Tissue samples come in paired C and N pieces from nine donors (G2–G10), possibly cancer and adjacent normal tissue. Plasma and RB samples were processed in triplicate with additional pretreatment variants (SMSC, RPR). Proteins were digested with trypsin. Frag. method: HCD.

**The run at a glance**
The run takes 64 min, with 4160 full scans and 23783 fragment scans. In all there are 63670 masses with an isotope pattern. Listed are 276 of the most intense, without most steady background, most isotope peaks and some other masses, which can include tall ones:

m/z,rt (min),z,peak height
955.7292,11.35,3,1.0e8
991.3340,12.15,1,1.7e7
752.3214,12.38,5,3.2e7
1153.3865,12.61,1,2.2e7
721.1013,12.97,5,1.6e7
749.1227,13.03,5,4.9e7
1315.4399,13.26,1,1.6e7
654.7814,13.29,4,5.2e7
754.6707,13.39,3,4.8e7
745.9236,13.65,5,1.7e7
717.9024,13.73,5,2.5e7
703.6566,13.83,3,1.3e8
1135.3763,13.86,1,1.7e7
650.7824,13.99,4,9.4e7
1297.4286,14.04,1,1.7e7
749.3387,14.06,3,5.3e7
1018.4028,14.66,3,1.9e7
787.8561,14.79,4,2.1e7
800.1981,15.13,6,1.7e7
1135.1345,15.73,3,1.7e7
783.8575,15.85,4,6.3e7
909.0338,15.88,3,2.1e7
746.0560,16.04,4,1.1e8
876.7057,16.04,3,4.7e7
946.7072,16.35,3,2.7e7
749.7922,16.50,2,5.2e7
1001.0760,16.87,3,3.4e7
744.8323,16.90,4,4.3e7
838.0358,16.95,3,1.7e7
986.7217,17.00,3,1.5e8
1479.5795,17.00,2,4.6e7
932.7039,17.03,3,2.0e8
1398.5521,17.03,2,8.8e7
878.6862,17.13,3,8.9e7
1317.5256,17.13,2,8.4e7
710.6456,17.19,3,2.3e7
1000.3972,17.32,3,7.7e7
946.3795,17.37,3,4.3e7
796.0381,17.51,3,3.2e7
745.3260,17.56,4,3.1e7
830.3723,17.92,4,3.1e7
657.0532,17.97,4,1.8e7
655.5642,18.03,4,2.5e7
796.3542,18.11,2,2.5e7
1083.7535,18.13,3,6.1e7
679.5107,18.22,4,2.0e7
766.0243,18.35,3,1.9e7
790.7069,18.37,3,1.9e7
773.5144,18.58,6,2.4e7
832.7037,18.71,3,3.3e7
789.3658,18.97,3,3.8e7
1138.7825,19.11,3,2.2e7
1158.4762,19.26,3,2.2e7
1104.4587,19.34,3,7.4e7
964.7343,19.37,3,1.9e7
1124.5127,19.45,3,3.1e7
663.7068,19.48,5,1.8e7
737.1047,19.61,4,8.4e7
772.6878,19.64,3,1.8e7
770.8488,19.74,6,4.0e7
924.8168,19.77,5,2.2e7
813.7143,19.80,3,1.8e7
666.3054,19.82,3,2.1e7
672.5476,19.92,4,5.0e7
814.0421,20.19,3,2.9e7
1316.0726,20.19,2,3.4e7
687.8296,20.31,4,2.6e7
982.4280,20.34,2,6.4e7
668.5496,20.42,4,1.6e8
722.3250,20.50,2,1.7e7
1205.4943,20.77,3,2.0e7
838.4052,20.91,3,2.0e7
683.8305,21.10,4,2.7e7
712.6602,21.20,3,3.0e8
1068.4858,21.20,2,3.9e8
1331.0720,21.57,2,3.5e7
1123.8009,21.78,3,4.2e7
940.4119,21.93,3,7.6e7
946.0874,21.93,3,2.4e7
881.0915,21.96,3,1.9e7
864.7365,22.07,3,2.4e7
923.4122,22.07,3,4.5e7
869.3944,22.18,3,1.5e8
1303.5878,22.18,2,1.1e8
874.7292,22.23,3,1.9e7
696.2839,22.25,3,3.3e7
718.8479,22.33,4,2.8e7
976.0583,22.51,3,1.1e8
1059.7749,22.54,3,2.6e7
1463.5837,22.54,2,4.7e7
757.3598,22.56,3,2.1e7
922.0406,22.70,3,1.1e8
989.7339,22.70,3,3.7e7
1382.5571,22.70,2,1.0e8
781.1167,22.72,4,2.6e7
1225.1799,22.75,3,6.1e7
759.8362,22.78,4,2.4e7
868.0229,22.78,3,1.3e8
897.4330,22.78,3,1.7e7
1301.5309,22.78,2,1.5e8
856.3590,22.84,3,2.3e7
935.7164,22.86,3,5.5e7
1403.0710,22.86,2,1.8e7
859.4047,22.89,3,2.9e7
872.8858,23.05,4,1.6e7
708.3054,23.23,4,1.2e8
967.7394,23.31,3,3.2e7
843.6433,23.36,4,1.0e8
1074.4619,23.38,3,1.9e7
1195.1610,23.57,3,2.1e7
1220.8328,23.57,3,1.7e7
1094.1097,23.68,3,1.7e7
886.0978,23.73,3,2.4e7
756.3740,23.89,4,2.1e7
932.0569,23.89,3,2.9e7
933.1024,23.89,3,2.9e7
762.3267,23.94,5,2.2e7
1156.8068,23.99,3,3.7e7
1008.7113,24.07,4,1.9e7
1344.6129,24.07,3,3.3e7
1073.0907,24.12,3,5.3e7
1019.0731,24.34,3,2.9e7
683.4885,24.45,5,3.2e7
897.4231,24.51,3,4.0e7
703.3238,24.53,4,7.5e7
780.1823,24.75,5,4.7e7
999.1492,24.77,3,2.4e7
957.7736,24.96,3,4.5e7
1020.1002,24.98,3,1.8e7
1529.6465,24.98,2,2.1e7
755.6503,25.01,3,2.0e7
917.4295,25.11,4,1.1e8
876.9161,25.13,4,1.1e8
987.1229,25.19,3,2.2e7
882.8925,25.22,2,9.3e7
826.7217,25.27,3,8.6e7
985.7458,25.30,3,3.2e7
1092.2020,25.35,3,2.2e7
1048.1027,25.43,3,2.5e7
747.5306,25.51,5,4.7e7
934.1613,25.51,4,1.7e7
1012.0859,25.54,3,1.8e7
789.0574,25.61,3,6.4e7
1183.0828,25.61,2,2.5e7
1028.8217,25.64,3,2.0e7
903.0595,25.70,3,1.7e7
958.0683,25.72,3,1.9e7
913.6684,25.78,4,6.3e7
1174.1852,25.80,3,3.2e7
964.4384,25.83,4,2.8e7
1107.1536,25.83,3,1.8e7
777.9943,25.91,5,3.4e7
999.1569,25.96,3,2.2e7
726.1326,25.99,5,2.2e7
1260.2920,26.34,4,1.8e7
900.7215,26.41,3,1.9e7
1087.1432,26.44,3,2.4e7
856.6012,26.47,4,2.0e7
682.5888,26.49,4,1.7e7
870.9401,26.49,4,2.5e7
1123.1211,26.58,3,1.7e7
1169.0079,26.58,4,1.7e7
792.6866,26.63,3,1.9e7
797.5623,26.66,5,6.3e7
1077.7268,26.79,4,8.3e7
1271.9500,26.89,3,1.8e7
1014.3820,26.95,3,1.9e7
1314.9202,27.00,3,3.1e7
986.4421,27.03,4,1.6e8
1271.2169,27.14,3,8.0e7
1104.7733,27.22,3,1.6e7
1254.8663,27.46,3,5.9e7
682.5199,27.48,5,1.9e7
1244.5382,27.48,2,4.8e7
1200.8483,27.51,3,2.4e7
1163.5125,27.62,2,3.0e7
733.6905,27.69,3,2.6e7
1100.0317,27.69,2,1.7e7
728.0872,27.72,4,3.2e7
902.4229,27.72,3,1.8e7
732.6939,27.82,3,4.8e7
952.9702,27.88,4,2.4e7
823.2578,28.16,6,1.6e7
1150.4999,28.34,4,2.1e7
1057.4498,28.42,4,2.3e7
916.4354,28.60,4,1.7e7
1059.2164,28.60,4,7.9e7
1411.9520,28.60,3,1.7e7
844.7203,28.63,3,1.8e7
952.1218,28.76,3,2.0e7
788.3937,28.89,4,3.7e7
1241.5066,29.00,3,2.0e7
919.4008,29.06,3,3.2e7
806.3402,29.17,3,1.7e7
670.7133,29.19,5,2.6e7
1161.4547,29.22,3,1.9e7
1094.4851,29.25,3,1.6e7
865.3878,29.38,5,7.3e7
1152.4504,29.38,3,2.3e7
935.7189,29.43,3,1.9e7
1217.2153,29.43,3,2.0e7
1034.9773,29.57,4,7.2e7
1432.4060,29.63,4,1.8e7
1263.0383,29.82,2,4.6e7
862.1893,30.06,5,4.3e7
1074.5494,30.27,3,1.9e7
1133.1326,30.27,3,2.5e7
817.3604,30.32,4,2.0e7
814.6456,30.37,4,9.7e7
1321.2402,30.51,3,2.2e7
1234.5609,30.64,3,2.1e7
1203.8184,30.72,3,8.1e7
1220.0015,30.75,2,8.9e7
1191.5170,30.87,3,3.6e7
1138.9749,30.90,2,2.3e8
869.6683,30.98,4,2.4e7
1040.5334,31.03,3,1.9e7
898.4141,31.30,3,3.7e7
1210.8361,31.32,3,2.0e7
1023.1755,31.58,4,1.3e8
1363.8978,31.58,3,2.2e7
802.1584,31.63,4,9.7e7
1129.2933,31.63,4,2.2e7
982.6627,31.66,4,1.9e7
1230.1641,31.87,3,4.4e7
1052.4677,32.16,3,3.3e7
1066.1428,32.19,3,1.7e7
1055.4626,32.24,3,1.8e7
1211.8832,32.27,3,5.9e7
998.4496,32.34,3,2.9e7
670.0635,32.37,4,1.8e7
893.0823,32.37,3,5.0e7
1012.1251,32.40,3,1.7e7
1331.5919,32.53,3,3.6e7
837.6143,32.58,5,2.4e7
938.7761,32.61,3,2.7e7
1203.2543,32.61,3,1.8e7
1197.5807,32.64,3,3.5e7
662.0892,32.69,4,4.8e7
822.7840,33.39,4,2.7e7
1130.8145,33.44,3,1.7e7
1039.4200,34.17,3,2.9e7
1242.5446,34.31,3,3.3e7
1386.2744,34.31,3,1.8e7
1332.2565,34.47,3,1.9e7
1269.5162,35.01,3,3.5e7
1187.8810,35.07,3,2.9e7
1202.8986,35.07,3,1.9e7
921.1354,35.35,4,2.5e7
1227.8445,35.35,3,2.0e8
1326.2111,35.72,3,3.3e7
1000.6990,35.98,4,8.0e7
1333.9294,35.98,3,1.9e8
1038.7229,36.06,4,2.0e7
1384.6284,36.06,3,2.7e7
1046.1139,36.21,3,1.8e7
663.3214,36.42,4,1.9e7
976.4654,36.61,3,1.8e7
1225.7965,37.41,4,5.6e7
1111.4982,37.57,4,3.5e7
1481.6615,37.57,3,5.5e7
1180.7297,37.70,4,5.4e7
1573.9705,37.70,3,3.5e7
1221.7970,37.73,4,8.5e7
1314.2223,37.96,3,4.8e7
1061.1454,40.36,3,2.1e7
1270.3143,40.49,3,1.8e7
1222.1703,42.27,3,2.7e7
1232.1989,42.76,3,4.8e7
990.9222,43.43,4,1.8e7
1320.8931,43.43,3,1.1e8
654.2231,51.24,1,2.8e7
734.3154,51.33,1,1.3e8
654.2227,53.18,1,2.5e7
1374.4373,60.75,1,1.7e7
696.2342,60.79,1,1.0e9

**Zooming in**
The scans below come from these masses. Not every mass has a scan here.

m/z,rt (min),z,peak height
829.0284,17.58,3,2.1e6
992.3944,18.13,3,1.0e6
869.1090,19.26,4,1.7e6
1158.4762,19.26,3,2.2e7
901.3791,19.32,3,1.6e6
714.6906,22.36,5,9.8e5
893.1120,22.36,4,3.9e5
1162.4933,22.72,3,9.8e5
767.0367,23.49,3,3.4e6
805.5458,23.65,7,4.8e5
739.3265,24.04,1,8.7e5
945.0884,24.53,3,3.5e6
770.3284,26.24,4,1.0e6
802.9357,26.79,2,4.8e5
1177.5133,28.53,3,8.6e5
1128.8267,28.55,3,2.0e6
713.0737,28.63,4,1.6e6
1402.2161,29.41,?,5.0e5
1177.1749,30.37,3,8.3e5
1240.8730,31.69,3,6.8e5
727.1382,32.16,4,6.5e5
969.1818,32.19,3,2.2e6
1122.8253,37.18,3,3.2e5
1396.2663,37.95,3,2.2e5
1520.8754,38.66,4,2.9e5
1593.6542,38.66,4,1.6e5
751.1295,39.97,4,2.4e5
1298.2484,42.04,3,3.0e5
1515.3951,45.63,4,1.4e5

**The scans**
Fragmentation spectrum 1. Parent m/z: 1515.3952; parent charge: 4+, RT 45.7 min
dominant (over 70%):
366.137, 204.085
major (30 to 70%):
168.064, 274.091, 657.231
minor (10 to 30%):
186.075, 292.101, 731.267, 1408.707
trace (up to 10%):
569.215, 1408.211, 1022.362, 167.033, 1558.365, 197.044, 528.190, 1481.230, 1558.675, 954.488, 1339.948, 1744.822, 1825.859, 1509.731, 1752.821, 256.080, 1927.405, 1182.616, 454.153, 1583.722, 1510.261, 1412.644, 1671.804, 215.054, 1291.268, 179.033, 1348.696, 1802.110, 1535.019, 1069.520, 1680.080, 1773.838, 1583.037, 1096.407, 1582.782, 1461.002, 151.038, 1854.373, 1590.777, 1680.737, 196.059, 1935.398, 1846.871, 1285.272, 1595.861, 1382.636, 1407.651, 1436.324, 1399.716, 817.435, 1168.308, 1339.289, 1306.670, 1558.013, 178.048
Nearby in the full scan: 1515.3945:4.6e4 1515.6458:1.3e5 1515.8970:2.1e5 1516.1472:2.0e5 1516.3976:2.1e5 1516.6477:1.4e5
First choice: no peptide assigned

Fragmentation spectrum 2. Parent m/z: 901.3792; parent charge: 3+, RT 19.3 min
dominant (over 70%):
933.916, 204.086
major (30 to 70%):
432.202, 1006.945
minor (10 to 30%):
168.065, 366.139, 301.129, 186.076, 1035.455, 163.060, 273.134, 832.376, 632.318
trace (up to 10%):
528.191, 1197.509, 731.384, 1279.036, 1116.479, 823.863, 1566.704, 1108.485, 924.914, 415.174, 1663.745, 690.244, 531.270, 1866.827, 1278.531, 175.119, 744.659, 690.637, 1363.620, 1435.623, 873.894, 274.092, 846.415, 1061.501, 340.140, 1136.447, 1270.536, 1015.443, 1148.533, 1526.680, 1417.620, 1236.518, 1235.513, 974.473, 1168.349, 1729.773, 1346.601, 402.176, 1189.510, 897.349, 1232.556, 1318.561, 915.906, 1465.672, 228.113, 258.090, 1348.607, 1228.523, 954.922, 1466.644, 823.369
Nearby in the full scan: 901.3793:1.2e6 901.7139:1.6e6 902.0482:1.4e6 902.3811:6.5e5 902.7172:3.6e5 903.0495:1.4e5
First choice: HYTN(HexNAc2Hex3Fuc1)SSQDVTVPC(cam)R (0.90)
Fragment ions:
175.119  y1
432.202  y3
531.270  y4
632.318  y5
731.384  y6
846.415  y7
974.473  y8
1061.501  y9
1148.533  y10
1363.620  y12
1526.680  y13
301.129  b2
402.176  b3
1232.556  b11
415.174  y3-NH3
1346.601  y12-NH3
273.134  a2
168.065  HexNAc-2H2O
186.076  HexNAc-H2O
204.086  HexNAc
366.139  HexHexNAc
528.191  Hex2HexNAc
690.637  Y2+++
744.659  Y3+++
832.376  Y0++
933.916  Y1++
1006.945  Y1+Fuc++
1035.455  Y2++
1108.485  Y2+Fuc++
1197.509  Y4++
1278.531  Y5++
1663.745  Y0
1866.827  Y1
258.090  int(PC(cam))
1279.036  Y5++ 13C

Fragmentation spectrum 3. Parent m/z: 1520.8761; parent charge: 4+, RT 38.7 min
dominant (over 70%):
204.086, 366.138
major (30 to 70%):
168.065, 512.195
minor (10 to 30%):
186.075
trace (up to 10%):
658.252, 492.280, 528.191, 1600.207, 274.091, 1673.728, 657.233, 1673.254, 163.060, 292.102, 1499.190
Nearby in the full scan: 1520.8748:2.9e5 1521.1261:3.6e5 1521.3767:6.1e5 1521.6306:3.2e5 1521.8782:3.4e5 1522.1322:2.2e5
First choice: no peptide assigned

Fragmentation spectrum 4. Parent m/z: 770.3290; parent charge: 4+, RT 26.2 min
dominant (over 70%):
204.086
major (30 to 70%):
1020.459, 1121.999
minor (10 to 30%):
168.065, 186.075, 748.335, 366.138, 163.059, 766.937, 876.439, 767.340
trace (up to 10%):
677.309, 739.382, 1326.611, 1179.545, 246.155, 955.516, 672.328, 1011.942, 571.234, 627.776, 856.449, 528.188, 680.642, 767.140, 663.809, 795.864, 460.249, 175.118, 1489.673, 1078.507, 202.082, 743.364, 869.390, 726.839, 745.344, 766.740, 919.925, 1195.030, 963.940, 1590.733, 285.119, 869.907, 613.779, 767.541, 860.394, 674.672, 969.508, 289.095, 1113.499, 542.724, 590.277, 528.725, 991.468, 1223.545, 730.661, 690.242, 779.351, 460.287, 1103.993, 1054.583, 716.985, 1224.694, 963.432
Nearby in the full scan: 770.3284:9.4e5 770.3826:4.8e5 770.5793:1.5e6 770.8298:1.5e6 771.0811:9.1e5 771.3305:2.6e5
First choice: N(HexNAc2Hex3Fuc1)STFTYFTSDHGGHLEAR (0.90)
Fragment ions:
175.118  y1
246.155  y2
739.382  y7
876.439  y8
991.468  y9
1078.507  y10
1179.545  y11
590.277  y11++
1326.611  y12
663.809  y12++
1489.673  y13
745.344  y13++
1590.733  y14
795.864  y14++
869.390  y15++
919.925  y16++
963.432  y17++
202.082  b2
860.394  y15-H2O++
285.119  b3-H2O
168.065  HexNAc-2H2O
186.075  HexNAc-H2O
204.086  HexNAc
366.138  HexHexNAc
528.188  Hex2HexNAc
680.642  Y0+++
748.335  Y1+++
1020.459  Y0++
1121.999  Y1++
1195.030  Y1+Fuc++
1223.545  Y2++
963.940  y17++ 13C

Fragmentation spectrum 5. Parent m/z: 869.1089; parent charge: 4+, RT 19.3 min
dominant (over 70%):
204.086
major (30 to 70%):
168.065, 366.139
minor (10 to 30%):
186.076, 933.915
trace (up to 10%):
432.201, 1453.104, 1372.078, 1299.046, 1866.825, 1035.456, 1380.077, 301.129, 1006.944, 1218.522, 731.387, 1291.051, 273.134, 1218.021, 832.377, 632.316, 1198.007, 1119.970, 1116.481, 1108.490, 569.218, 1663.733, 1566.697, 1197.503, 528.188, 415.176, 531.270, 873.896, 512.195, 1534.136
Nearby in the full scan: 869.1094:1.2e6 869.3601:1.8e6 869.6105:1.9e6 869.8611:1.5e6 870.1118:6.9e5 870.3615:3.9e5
First choice: HYTN(HexNAc5Hex4Fuc1)SSQDVTVPC(cam)R (0.90)
Fragment ions:
432.201  y3
531.270  y4
632.316  y5
731.387  y6
301.129  b2
415.176  y3-NH3
273.134  a2
168.065  HexNAc-2H2O
186.076  HexNAc-H2O
204.086  HexNAc
366.139  HexHexNAc
512.195  HexHexNAcFuc
528.188  Hex2HexNAc
832.377  Y0++
933.915  Y1++
1006.944  Y1+Fuc++
1035.456  Y2++
1108.490  Y2+Fuc++
1197.503  Y4++
1663.733  Y0
1866.825  Y1
1198.007  Y4++ 13C

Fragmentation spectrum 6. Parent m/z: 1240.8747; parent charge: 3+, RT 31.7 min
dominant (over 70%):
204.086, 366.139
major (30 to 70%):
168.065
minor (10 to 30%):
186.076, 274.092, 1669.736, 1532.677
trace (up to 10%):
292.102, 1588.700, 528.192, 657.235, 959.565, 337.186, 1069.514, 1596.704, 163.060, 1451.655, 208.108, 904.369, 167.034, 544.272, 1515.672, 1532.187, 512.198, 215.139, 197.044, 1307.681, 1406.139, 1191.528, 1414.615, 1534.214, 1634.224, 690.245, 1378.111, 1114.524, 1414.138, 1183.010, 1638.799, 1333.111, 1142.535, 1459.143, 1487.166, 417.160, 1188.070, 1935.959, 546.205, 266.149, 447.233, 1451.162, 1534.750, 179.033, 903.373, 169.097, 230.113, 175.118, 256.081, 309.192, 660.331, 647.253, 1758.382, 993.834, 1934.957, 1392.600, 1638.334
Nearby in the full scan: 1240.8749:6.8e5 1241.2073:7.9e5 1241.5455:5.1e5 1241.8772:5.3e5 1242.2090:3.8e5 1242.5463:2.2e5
First choice: TLAGENQTAFEIEELNR plus an N-glycan near 1785 Da; its composition is open, taking the precursor as the M+1 isotope peak (0.90)
Fragment ions:
175.118  y1
266.149  y4++
660.331  y5
215.139  b2
1515.672  b14-H2O
168.065  HexNAc-2H2O
186.076  HexNAc-H2O
204.086  HexNAc
366.139  HexHexNAc
528.192  Hex2HexNAc
1069.514  Y1++
1333.111  Y4++
1414.138  Y5++
1934.957  Y0
230.113  int(QT)
1935.959  Y0 13C

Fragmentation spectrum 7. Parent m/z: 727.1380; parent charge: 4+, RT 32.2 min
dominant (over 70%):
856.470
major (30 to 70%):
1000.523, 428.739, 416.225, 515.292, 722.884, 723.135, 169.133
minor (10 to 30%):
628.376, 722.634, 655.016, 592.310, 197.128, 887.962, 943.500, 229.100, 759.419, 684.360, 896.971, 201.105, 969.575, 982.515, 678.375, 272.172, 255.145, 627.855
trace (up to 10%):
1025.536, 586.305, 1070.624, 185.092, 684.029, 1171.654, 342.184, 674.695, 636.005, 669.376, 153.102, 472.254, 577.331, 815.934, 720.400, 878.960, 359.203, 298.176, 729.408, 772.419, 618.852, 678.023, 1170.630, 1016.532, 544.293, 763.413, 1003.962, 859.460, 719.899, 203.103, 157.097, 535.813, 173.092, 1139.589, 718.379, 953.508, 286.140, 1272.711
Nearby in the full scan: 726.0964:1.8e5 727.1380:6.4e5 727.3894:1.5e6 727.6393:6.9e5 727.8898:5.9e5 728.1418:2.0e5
First choice: PVTVTRTTITTTTTSSSGLGSPMIVGSPR (0.99)
Fragment ions:
272.172  y2
359.203  y3
416.225  y4
515.292  y5
628.376  y6
759.419  y7
856.470  y8
428.739  y8++
943.500  y9
472.254  y9++
1000.523  y10
1170.630  y12
197.128  b2
298.176  b3
969.575  b9
1070.624  b10
535.813  b10++
1272.711  b12
896.971  b18++
953.508  b19++
1025.536  b21++
1139.589  b23++
255.145  y2-NH3
982.515  y10-H2O
577.331  b11-H2O++
627.855  b12-H2O++
678.375  b13-H2O++
772.419  b15-H2O++
815.934  b16-H2O++
887.962  b18-H2O++
1016.532  b21-H2O++
169.133  a2
722.634  precursor-H2O++++
722.884  precursor-NH3++++
157.097  int(VG)
185.092  int(SP)
201.105  int(PM-CO)
203.103  int(TT)
229.100  int(PM)
342.184  int(PMI)
723.135  precursor-NH3++++ 13C

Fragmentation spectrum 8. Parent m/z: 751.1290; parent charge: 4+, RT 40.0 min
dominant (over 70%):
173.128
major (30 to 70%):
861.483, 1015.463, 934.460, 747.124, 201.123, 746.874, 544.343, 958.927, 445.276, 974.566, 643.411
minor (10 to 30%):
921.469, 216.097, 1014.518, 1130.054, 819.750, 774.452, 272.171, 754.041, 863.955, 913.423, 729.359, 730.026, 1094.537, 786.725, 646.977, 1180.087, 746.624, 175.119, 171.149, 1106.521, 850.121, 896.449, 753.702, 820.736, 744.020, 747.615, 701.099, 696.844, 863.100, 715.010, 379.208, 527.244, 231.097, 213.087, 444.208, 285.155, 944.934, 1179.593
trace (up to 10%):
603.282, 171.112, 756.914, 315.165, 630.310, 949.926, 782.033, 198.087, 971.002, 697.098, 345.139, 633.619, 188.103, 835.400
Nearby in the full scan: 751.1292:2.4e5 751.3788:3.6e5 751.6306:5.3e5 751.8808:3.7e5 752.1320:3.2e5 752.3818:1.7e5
First choice: SINTEVVAC(cam)SVDSQFTHLAWINTPRR (0.90)
Fragment ions:
175.119  y1
863.955  y14++
921.469  y15++
971.002  y16++
1014.518  y17++
1094.537  y18++
730.026  y18+++
1130.054  y19++
753.702  y19+++
1179.593  y20++
786.725  y20+++
819.750  y21+++
896.449  y23+++
934.460  y24+++
701.099  y24++++
201.123  b2
315.165  b3
527.244  b5-H2O
173.128  a2
746.624  precursor-H2O++++
746.874  precursor-NH3++++
171.112  int(VA)
188.103  int(NT-CO)
198.087  int(NT-H2O)
213.087  int(TE-H2O)
216.097  int(NT)
231.097  int(TE)
345.139  int(NTE)
444.208  int(NTEV)
747.124  precursor-NH3++++ 13C
754.041  y19+++ 13C
1180.087  y20++ 13C

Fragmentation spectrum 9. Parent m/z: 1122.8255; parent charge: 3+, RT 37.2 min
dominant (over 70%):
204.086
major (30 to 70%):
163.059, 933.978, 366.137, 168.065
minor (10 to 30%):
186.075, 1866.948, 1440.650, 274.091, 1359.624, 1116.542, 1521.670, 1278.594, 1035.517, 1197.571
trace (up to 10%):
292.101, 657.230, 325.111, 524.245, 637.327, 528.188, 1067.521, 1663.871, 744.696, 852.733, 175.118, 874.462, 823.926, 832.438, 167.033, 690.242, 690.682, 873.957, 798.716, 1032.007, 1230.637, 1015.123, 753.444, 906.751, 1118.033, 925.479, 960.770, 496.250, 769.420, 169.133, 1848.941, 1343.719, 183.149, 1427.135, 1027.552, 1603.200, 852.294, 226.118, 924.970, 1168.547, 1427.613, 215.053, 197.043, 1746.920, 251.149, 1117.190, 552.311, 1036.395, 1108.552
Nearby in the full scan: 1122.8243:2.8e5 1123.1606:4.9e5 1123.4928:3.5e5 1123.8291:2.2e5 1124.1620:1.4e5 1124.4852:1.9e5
First choice: SGIEHLFNLTLTYR plus an N-glycan near 1703 Da; its composition is open (0.90)
Fragment ions:
175.118  y1
552.311  y4
1027.552  y8
524.245  b5
637.327  b6
496.250  a5
168.065  HexNAc-2H2O
186.075  HexNAc-H2O
204.086  HexNAc
366.137  HexHexNAc
528.188  Hex2HexNAc
690.682  Y2+++
744.696  Y3+++
798.716  Y4+++
832.438  Y0++
852.733  Y5+++
933.978  Y1++
1035.517  Y2++
1116.542  Y3++
1197.571  Y4++
1278.594  Y5++
1663.871  Y0
1866.948  Y1
251.149  int(HL)

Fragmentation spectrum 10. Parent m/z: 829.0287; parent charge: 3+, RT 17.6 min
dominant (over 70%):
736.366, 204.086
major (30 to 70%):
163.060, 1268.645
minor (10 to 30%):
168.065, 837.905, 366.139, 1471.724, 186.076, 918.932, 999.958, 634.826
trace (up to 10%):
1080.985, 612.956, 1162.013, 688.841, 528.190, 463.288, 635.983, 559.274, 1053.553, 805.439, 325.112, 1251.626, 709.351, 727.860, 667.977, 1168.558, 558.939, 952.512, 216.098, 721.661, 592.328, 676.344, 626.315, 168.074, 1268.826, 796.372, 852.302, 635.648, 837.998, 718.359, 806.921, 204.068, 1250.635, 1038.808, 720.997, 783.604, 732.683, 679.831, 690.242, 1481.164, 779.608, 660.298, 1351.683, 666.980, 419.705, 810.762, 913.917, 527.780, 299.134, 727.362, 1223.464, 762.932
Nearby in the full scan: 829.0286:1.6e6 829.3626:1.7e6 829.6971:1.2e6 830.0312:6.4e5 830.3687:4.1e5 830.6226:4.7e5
First choice: N(HexNAc2Hex5)TTFNVESTKK (0.90)
Fragment ions:
463.288  y4
592.328  y5
805.439  y7
952.512  y8
1053.553  y9
216.098  b2
299.134  b3-H2O
660.298  b6-NH3
168.065  HexNAc-2H2O
186.076  HexNAc-H2O
204.086  HexNAc
366.139  HexHexNAc
528.190  Hex2HexNAc
558.939  Y2+++
612.956  Y3+++
634.826  Y0++
666.980  Y4+++
720.997  Y5+++
736.366  Y1++
837.905  Y2++
918.932  Y3++
999.958  Y4++
1080.985  Y5++
1268.645  Y0
1471.724  Y1
559.274  Y2+++ 13C

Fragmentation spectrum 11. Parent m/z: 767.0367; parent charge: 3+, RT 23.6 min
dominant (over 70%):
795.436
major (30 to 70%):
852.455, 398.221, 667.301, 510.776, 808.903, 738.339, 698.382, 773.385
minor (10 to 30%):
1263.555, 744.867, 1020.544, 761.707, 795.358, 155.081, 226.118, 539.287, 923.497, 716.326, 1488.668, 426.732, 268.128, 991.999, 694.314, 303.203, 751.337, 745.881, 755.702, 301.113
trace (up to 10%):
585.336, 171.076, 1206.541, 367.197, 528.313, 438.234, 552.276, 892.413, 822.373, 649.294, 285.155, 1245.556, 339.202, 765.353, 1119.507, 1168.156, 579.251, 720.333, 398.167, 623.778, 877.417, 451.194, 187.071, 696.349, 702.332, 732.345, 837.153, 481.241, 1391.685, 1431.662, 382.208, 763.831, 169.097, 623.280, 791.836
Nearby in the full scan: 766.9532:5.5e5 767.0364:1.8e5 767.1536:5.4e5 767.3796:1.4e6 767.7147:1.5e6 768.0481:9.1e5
First choice: GEGGPP(ox)GVAGP(ox)P(ox)GGSGPAGPP(ox)GPQGVK (0.70)
Fragment ions:
303.203  y3
528.313  y5
585.336  y6
698.382  y7
795.436  y8
398.221  y8++
852.455  y9
426.732  y9++
923.497  y10
1020.544  y11
510.776  y11++
539.287  y12++
1391.685  y16
696.349  y16++
187.071  b2
301.113  b4
398.167  b5
667.301  b8
738.339  b9
795.358  b10
649.294  b8-H2O
720.333  b9-H2O
155.081  int(GP)
169.097  int(PA)
171.076  int(P(ox)G)
226.118  int(PQ)
268.128  int(GPP(ox))
285.155  int(QGV)
367.197  int(PP(ox)GV)
382.208  int(PQGV)
438.234  int(PP(ox)GVA)
552.276  int(P(ox)GPQGV)

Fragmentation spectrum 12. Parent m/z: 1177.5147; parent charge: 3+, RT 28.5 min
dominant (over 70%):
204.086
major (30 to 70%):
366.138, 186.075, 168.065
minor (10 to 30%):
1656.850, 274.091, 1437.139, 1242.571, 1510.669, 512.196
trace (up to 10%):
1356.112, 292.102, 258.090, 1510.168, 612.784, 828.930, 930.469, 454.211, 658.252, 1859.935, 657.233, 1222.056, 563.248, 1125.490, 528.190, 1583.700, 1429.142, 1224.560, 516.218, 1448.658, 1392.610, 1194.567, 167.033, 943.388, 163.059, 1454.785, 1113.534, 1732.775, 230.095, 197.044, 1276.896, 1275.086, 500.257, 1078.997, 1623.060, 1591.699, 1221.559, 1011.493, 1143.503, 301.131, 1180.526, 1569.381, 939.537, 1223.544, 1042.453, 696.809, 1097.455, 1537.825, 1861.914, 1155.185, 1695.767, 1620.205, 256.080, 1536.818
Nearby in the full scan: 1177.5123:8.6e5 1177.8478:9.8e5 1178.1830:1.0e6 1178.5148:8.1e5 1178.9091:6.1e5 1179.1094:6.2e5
First choice: none found

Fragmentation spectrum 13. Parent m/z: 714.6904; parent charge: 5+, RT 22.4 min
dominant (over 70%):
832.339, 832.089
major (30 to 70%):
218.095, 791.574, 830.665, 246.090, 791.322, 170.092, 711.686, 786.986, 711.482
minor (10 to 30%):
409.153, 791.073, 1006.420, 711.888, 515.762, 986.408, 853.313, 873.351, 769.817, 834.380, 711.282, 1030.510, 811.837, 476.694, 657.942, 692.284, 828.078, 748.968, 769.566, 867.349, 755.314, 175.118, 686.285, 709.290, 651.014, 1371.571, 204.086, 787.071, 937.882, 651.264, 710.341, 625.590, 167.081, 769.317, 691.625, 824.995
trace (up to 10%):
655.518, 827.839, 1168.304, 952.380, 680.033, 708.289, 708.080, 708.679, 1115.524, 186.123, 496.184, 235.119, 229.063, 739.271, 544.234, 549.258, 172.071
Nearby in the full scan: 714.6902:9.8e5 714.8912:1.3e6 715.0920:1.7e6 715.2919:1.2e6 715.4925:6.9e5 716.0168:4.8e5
First choice: NMYSGGENVQMNGDTPHDGGHGGGGHGDC(cam)EELQR (0.99)
Fragment ions:
175.118  y1
834.380  y6
1006.420  y8
1371.571  y13
686.285  y13++
811.837  y16++
937.882  y18++
625.590  y18+++
986.408  y19++
657.942  y19+++
691.625  y20+++
748.968  y22+++
786.986  y23+++
830.665  y24+++
873.351  y25+++
246.090  b2
409.153  b3
496.184  b4
739.271  b7
853.313  b8
952.380  b9
229.063  b2-NH3
218.095  a2
711.282  precursor-NH3^5
172.071  int(GGG)
711.482  precursor-NH3^5 13C
711.686  precursor-NH3^5 13C2
711.888  precursor-NH3^5 13C3

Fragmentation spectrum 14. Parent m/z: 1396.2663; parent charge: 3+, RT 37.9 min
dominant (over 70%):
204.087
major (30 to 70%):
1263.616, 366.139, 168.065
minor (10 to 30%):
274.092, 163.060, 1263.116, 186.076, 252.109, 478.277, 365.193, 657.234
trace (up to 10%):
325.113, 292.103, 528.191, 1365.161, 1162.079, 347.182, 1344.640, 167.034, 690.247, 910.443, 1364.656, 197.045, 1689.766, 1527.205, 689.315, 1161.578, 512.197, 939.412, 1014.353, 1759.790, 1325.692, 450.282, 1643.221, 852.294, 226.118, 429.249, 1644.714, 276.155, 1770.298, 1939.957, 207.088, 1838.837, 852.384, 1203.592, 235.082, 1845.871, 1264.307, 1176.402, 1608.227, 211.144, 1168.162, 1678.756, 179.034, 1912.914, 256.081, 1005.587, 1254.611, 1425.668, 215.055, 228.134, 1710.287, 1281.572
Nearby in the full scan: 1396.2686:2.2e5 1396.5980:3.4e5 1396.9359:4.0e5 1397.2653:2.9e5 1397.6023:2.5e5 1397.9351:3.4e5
First choice: HNIIPIFAVTNYSYSYYEK carrying about 1865 Da of N-glycan of unsettled composition (0.90)
Fragment ions:
276.155  y2
689.315  y5
852.384  y6
939.412  y7
252.109  b2
365.193  b3
478.277  b4
1005.587  b9
1939.957  y16-H2O
235.082  b2-NH3
347.182  b3-H2O
450.282  a4
168.065  HexNAc-2H2O
186.076  HexNAc-H2O
204.087  HexNAc
366.139  HexHexNAc
528.191  Hex2HexNAc
1161.578  Y0++
1263.116  Y1++
1364.656  Y2++
211.144  int(IP)
228.134  int(NI)
429.249  int(PIFA)
1162.079  Y0++ 13C
1263.616  Y1++ 13C
1365.161  Y2++ 13C

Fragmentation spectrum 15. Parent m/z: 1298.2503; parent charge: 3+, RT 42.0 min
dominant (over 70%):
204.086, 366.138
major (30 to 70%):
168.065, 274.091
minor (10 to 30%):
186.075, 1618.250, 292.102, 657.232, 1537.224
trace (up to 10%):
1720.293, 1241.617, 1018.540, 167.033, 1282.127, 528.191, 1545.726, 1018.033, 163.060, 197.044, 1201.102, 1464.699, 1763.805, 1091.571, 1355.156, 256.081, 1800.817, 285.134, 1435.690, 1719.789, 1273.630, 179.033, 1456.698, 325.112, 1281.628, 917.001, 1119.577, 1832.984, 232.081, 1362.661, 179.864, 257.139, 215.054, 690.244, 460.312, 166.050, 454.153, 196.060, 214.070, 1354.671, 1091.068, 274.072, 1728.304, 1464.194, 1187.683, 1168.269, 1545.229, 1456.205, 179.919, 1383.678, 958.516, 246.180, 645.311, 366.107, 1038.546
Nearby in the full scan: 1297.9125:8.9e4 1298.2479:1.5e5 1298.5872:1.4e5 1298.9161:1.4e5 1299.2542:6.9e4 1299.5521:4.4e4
First choice: HFFN(HexNAc4Hex5Fuc1NeuAc1)VSDELALVTIVK at M+1 (0.90)
Fragment ions:
246.180  y2
460.312  y4
1187.683  y11
285.134  b2
645.311  b5
1354.671  b12-H2O
1456.698  b13-NH3
257.139  a2
168.065  HexNAc-2H2O
186.075  HexNAc-H2O
204.086  HexNAc
274.091  NeuAc-H2O
292.102  NeuAc
366.138  HexHexNAc
528.191  Hex2HexNAc
657.232  HexHexNAcNeuAc
1018.033  Y1++
1091.068  Y1+Fuc++
1119.577  Y2++
1281.628  Y4++
1362.661  Y5++
1018.540  Y1++ 13C
1091.571  Y1+Fuc++ 13C
1282.127  Y4++ 13C

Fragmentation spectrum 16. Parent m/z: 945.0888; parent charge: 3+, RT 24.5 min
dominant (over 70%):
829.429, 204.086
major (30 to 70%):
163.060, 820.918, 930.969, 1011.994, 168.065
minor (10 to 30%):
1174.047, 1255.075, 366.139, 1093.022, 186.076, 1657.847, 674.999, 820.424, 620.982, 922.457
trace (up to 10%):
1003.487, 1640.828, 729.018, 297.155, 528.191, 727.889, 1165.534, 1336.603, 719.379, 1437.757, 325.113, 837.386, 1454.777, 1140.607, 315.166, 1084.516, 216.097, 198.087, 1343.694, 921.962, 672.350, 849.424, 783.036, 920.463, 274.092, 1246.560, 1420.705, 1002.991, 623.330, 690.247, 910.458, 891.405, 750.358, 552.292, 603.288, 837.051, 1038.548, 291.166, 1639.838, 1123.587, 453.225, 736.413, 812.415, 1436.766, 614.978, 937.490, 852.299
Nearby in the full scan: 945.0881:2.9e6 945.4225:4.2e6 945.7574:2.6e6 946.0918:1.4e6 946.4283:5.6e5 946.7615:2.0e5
First choice: QSVPAHFVALN(HexNAc2Hex6)GSK (0.90)
Fragment ions:
291.166  y3
1140.607  y11
216.097  b2
315.166  b3
937.490  b9
1123.587  y11-NH3
198.087  b2-H2O
297.155  b3-H2O
603.288  b6-NH3
750.358  b7-NH3
849.424  b8-NH3
920.463  b9-NH3
168.065  HexNAc-2H2O
186.076  HexNAc-H2O
204.086  HexNAc
366.139  HexHexNAc
528.191  Hex2HexNAc
620.982  Y2+++
674.999  Y3+++
727.889  Y0++
729.018  Y4+++
783.036  Y5+++
829.429  Y1++
930.969  Y2++
1011.994  Y3++
1093.022  Y4++
1174.047  Y5++
1454.777  Y0
1657.847  Y1
453.225  int(PAHF)
552.292  int(PAHFV)
623.330  int(PAHFVA)

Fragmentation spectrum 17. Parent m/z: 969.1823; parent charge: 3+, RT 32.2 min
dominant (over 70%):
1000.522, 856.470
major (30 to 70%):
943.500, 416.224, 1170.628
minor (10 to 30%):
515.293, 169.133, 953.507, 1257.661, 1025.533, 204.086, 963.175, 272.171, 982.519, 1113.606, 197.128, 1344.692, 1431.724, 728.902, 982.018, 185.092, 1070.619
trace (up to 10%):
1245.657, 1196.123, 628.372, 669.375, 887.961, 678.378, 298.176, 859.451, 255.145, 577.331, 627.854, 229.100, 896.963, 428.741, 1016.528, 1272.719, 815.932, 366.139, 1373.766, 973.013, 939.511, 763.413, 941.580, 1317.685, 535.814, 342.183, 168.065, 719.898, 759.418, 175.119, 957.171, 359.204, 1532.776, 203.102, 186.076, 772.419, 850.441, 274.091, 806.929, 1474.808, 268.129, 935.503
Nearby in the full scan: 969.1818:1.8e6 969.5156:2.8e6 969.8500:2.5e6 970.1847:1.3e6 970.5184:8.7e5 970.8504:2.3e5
The same neutral mass as scan 7, at another charge and at about the same time. Recurring here: scan 7's y4, y5, y6, y7, y8, y9, y10 and y12.
First choice: PVTVTRTTITTTTTSSSGLGSPMIVGSPR (0.99)
Fragment ions:
175.119  y1
272.171  y2
359.204  y3
416.224  y4
515.293  y5
628.372  y6
759.418  y7
856.470  y8
943.500  y9
1000.522  y10
1113.606  y11
1170.628  y12
1257.661  y13
1344.692  y14
1431.724  y15
1532.776  y16
197.128  b2
298.176  b3
1070.619  b10
535.814  b10++
1272.719  b12
1373.766  b13
1474.808  b14
896.963  b18++
953.507  b19++
982.018  b20++
1025.533  b21++
1196.123  b24++
1245.657  b25++
1317.685  b27++
255.145  y2-NH3
982.519  y10-H2O
577.331  b11-H2O++
627.854  b12-H2O++
678.378  b13-H2O++
728.902  b14-H2O++
772.419  b15-H2O++
815.932  b16-H2O++
859.451  b17-H2O++
887.961  b18-H2O++
973.013  b20-H2O++
1016.528  b21-H2O++
169.133  a2
963.175  precursor-H2O+++
185.092  int(SP)
203.102  int(TT)
229.100  int(PM)
342.183  int(PMI)

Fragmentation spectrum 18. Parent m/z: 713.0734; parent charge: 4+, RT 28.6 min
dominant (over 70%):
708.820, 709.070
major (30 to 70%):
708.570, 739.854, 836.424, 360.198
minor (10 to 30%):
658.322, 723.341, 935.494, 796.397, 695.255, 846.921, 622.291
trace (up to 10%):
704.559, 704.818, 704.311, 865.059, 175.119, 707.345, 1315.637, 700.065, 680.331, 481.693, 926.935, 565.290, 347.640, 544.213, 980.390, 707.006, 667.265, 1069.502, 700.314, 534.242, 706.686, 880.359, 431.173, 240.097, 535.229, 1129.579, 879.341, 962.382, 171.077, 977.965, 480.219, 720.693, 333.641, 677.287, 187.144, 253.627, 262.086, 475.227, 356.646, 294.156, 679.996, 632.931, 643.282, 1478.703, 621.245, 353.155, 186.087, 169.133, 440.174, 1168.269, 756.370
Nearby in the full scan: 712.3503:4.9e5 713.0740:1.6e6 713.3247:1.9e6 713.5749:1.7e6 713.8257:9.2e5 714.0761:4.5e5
First choice: QQGTHC(cam)PSTC(cam)TLYGEGHVITFDGQR (0.99)
Fragment ions:
175.119  y1
360.198  y3
475.227  y4
622.291  y5
723.341  y6
836.424  y7
935.494  y8
1129.579  y10
565.290  y10++
1315.637  y12
658.322  y12++
1478.703  y13
739.854  y13++
796.397  y14++
846.921  y15++
926.935  y16++
1069.502  y19++
865.059  y23+++
356.646  b6++
240.097  b2-NH3
534.242  b5-H2O
535.229  b5-NH3
695.255  b6-NH3
347.640  b6-H2O++
879.341  b8-NH3
440.174  b8-NH3++
980.390  b9-NH3
677.287  b12-H2O++
880.359  b16-H2O++
708.570  precursor-H2O++++
708.820  precursor-NH3++++
186.087  int(QG)
262.086  int(TC(cam))
294.156  int(GHV)
709.070  precursor-NH3++++ 13C

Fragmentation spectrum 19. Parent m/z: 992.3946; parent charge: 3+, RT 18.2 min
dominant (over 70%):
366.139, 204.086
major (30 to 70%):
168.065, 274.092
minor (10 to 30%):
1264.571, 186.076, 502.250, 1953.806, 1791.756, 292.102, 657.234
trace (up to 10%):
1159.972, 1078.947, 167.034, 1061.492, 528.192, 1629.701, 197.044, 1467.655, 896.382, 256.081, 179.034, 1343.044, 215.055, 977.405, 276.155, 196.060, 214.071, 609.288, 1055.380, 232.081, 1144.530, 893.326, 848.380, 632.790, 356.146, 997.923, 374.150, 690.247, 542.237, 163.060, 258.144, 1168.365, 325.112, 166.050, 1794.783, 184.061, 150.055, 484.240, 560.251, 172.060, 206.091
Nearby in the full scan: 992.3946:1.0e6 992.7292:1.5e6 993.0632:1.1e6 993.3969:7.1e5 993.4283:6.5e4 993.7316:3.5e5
First choice: VN(HexNAc4Hex5NeuAc1)C(cam)SVPEEK (0.90)
Fragment ions:
276.155  y2
502.250  y4
848.380  y7
374.150  b3
560.251  b5
258.144  y2-H2O
484.240  y4-H2O
542.237  b5-H2O
168.065  HexNAc-2H2O
186.076  HexNAc-H2O
204.086  HexNAc
274.092  NeuAc-H2O
292.102  NeuAc
366.139  HexHexNAc
528.192  Hex2HexNAc
632.790  Y1++
657.234  HexHexNAcNeuAc
896.382  Y4++
977.405  Y5++
1061.492  Y0
1264.571  Y1
1467.655  Y2
1629.701  Y3
1791.756  Y4
1953.806  Y5
356.146  int(PEE)

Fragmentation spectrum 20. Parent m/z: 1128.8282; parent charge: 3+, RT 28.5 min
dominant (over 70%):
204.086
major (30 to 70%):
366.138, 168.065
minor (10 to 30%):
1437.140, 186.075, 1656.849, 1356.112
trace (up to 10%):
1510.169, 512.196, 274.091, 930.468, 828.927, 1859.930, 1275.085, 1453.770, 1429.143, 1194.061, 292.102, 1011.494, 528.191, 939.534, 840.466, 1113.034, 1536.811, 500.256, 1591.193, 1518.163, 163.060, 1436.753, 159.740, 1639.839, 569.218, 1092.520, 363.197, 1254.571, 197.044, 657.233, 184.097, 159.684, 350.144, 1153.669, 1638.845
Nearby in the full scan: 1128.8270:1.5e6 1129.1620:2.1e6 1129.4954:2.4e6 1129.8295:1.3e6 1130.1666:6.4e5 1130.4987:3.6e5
First choice: GNETIVNLIHSTR carrying about 1931 Da of N-glycan of unsettled composition (0.90)
Fragment ions:
363.197  y3
500.256  y4
840.466  y7
939.534  y8
1153.669  y10
168.065  HexNAc-2H2O
186.075  HexNAc-H2O
204.086  HexNAc
366.138  HexHexNAc
512.196  HexHexNAcFuc
528.191  Hex2HexNAc
828.927  Y1++
930.468  Y2++
1011.494  Y3++
1092.520  Y4++
1453.770  Y0
1656.849  Y1
1859.930  Y2

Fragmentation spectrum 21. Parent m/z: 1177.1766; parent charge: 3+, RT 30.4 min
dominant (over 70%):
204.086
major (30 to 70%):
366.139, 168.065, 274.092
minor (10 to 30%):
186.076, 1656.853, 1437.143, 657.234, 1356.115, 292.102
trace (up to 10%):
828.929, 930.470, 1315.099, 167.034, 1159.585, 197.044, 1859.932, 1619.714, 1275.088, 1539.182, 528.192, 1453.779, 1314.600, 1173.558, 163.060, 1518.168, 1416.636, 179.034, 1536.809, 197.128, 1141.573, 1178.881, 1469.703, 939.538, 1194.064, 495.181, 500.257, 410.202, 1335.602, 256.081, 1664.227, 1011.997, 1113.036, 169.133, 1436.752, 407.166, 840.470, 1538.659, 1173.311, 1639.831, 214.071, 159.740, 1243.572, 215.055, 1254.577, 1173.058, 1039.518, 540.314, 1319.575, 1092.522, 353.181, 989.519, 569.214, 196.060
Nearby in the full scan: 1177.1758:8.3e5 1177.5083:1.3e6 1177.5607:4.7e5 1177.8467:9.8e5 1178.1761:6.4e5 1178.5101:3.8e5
First choice: GN(HexNAc4Hex6NeuAc1)ETIVNLIHSTR (0.90)
Fragment ions:
500.257  y4
840.470  y7
939.538  y8
168.065  HexNAc-2H2O
186.076  HexNAc-H2O
204.086  HexNAc
274.092  NeuAc-H2O
292.102  NeuAc
366.139  HexHexNAc
528.192  Hex2HexNAc
657.234  HexHexNAcNeuAc
828.929  Y1++
930.470  Y2++
1092.522  Y4++
1173.558  Y5++
1453.779  Y0
1656.853  Y1
1859.932  Y2

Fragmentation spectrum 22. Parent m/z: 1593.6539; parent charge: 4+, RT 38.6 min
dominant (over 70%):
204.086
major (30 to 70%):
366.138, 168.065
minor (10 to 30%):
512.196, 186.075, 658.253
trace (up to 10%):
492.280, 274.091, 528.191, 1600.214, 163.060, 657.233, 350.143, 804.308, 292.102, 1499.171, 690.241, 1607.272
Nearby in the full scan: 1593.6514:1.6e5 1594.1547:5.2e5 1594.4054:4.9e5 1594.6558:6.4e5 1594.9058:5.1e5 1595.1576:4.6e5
First choice: unidentified

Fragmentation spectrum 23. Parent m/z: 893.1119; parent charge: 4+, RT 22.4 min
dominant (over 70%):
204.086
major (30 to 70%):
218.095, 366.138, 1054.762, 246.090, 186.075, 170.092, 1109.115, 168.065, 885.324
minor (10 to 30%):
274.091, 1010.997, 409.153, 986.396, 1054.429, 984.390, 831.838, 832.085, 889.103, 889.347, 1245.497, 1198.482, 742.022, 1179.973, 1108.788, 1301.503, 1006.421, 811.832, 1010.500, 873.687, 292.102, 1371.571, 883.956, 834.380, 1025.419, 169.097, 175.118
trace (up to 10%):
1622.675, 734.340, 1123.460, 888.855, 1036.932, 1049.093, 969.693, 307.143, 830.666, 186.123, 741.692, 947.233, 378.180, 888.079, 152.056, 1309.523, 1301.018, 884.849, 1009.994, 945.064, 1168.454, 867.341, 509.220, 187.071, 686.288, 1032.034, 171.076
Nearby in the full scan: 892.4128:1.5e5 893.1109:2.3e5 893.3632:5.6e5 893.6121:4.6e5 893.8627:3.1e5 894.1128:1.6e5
Same neutral mass as scan 13, in a different charge state and at about the same time. Shared peaks include that scan's y1, y6, y8, y13, y13++, y16++, y19++ and y24+++.
First choice: NMYSGGENVQMNGDTPHDGGHGGGGHGDC(cam)EELQR (0.90)
Fragment ions:
175.118  y1
834.380  y6
1006.421  y8
1371.571  y13
686.288  y13++
1622.675  y16
811.832  y16++
986.396  y19++
1036.932  y20++
1179.973  y23++
1245.497  y24++
830.666  y24+++
1309.523  y25++
1025.419  y30+++
1054.429  y31+++
1108.788  y32+++
831.838  y32++++
246.090  b2
409.153  b3
1301.018  y25-NH3++
218.095  a2
888.855  precursor-NH3++++
832.085  y32++++ 13C
889.103  precursor-NH3++++ 13C
889.347  precursor-NH3++++ 13C2
1054.762  y31+++ 13C
1109.115  y32+++ 13C

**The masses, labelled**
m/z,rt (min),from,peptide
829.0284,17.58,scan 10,N(HexNAc2Hex5)TTFNVESTKK
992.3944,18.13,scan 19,VN(HexNAc4Hex5NeuAc1)C(cam)SVPEEK
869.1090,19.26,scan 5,HYTN(HexNAc5Hex4Fuc1)SSQDVTVPC(cam)R
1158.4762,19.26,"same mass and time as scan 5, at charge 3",HYTN(HexNAc5Hex4Fuc1)SSQDVTVPC(cam)R
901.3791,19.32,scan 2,HYTN(HexNAc2Hex3Fuc1)SSQDVTVPC(cam)R
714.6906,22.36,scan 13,NMYSGGENVQMNGDTPHDGGHGGGGHGDC(cam)EELQR
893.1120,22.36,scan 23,NMYSGGENVQMNGDTPHDGGHGGGGHGDC(cam)EELQR
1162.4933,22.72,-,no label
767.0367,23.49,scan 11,GEGGPP(ox)GVAGP(ox)P(ox)GGSGPAGPP(ox)GPQGVK (uncertain)
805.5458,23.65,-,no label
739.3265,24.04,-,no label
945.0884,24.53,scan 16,QSVPAHFVALN(HexNAc2Hex6)GSK
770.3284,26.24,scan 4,N(HexNAc2Hex3Fuc1)STFTYFTSDHGGHLEAR
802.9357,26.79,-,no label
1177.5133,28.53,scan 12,no label
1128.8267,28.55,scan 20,"GNETIVNLIHSTR, glycosylated (about 1931 Da of glycan, composition uncertain)"
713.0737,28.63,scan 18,QQGTHC(cam)PSTC(cam)TLYGEGHVITFDGQR
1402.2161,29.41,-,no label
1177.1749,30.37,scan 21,GN(HexNAc4Hex6NeuAc1)ETIVNLIHSTR
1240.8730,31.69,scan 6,"TLAGENQTAFEIEELNR with an N-glycan of about 1785 Da, composition not settled, taking the precursor as the M+1 isotope peak"
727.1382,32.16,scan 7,PVTVTRTTITTTTTSSSGLGSPMIVGSPR
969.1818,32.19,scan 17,PVTVTRTTITTTTTSSSGLGSPMIVGSPR
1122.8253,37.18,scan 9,"SGIEHLFNLTLTYR, glycosylated (about 1703 Da of glycan, composition uncertain)"
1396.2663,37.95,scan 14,"HNIIPIFAVTNYSYSYYEK with an N-glycan of about 1865 Da, composition not settled"
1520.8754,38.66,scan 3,no label
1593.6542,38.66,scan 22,no label
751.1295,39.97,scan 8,SINTEVVAC(cam)SVDSQFTHLAWINTPRR
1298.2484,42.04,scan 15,HFFN(HexNAc4Hex5Fuc1NeuAc1)VSDELALVTIVK at M+1
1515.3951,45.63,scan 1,no label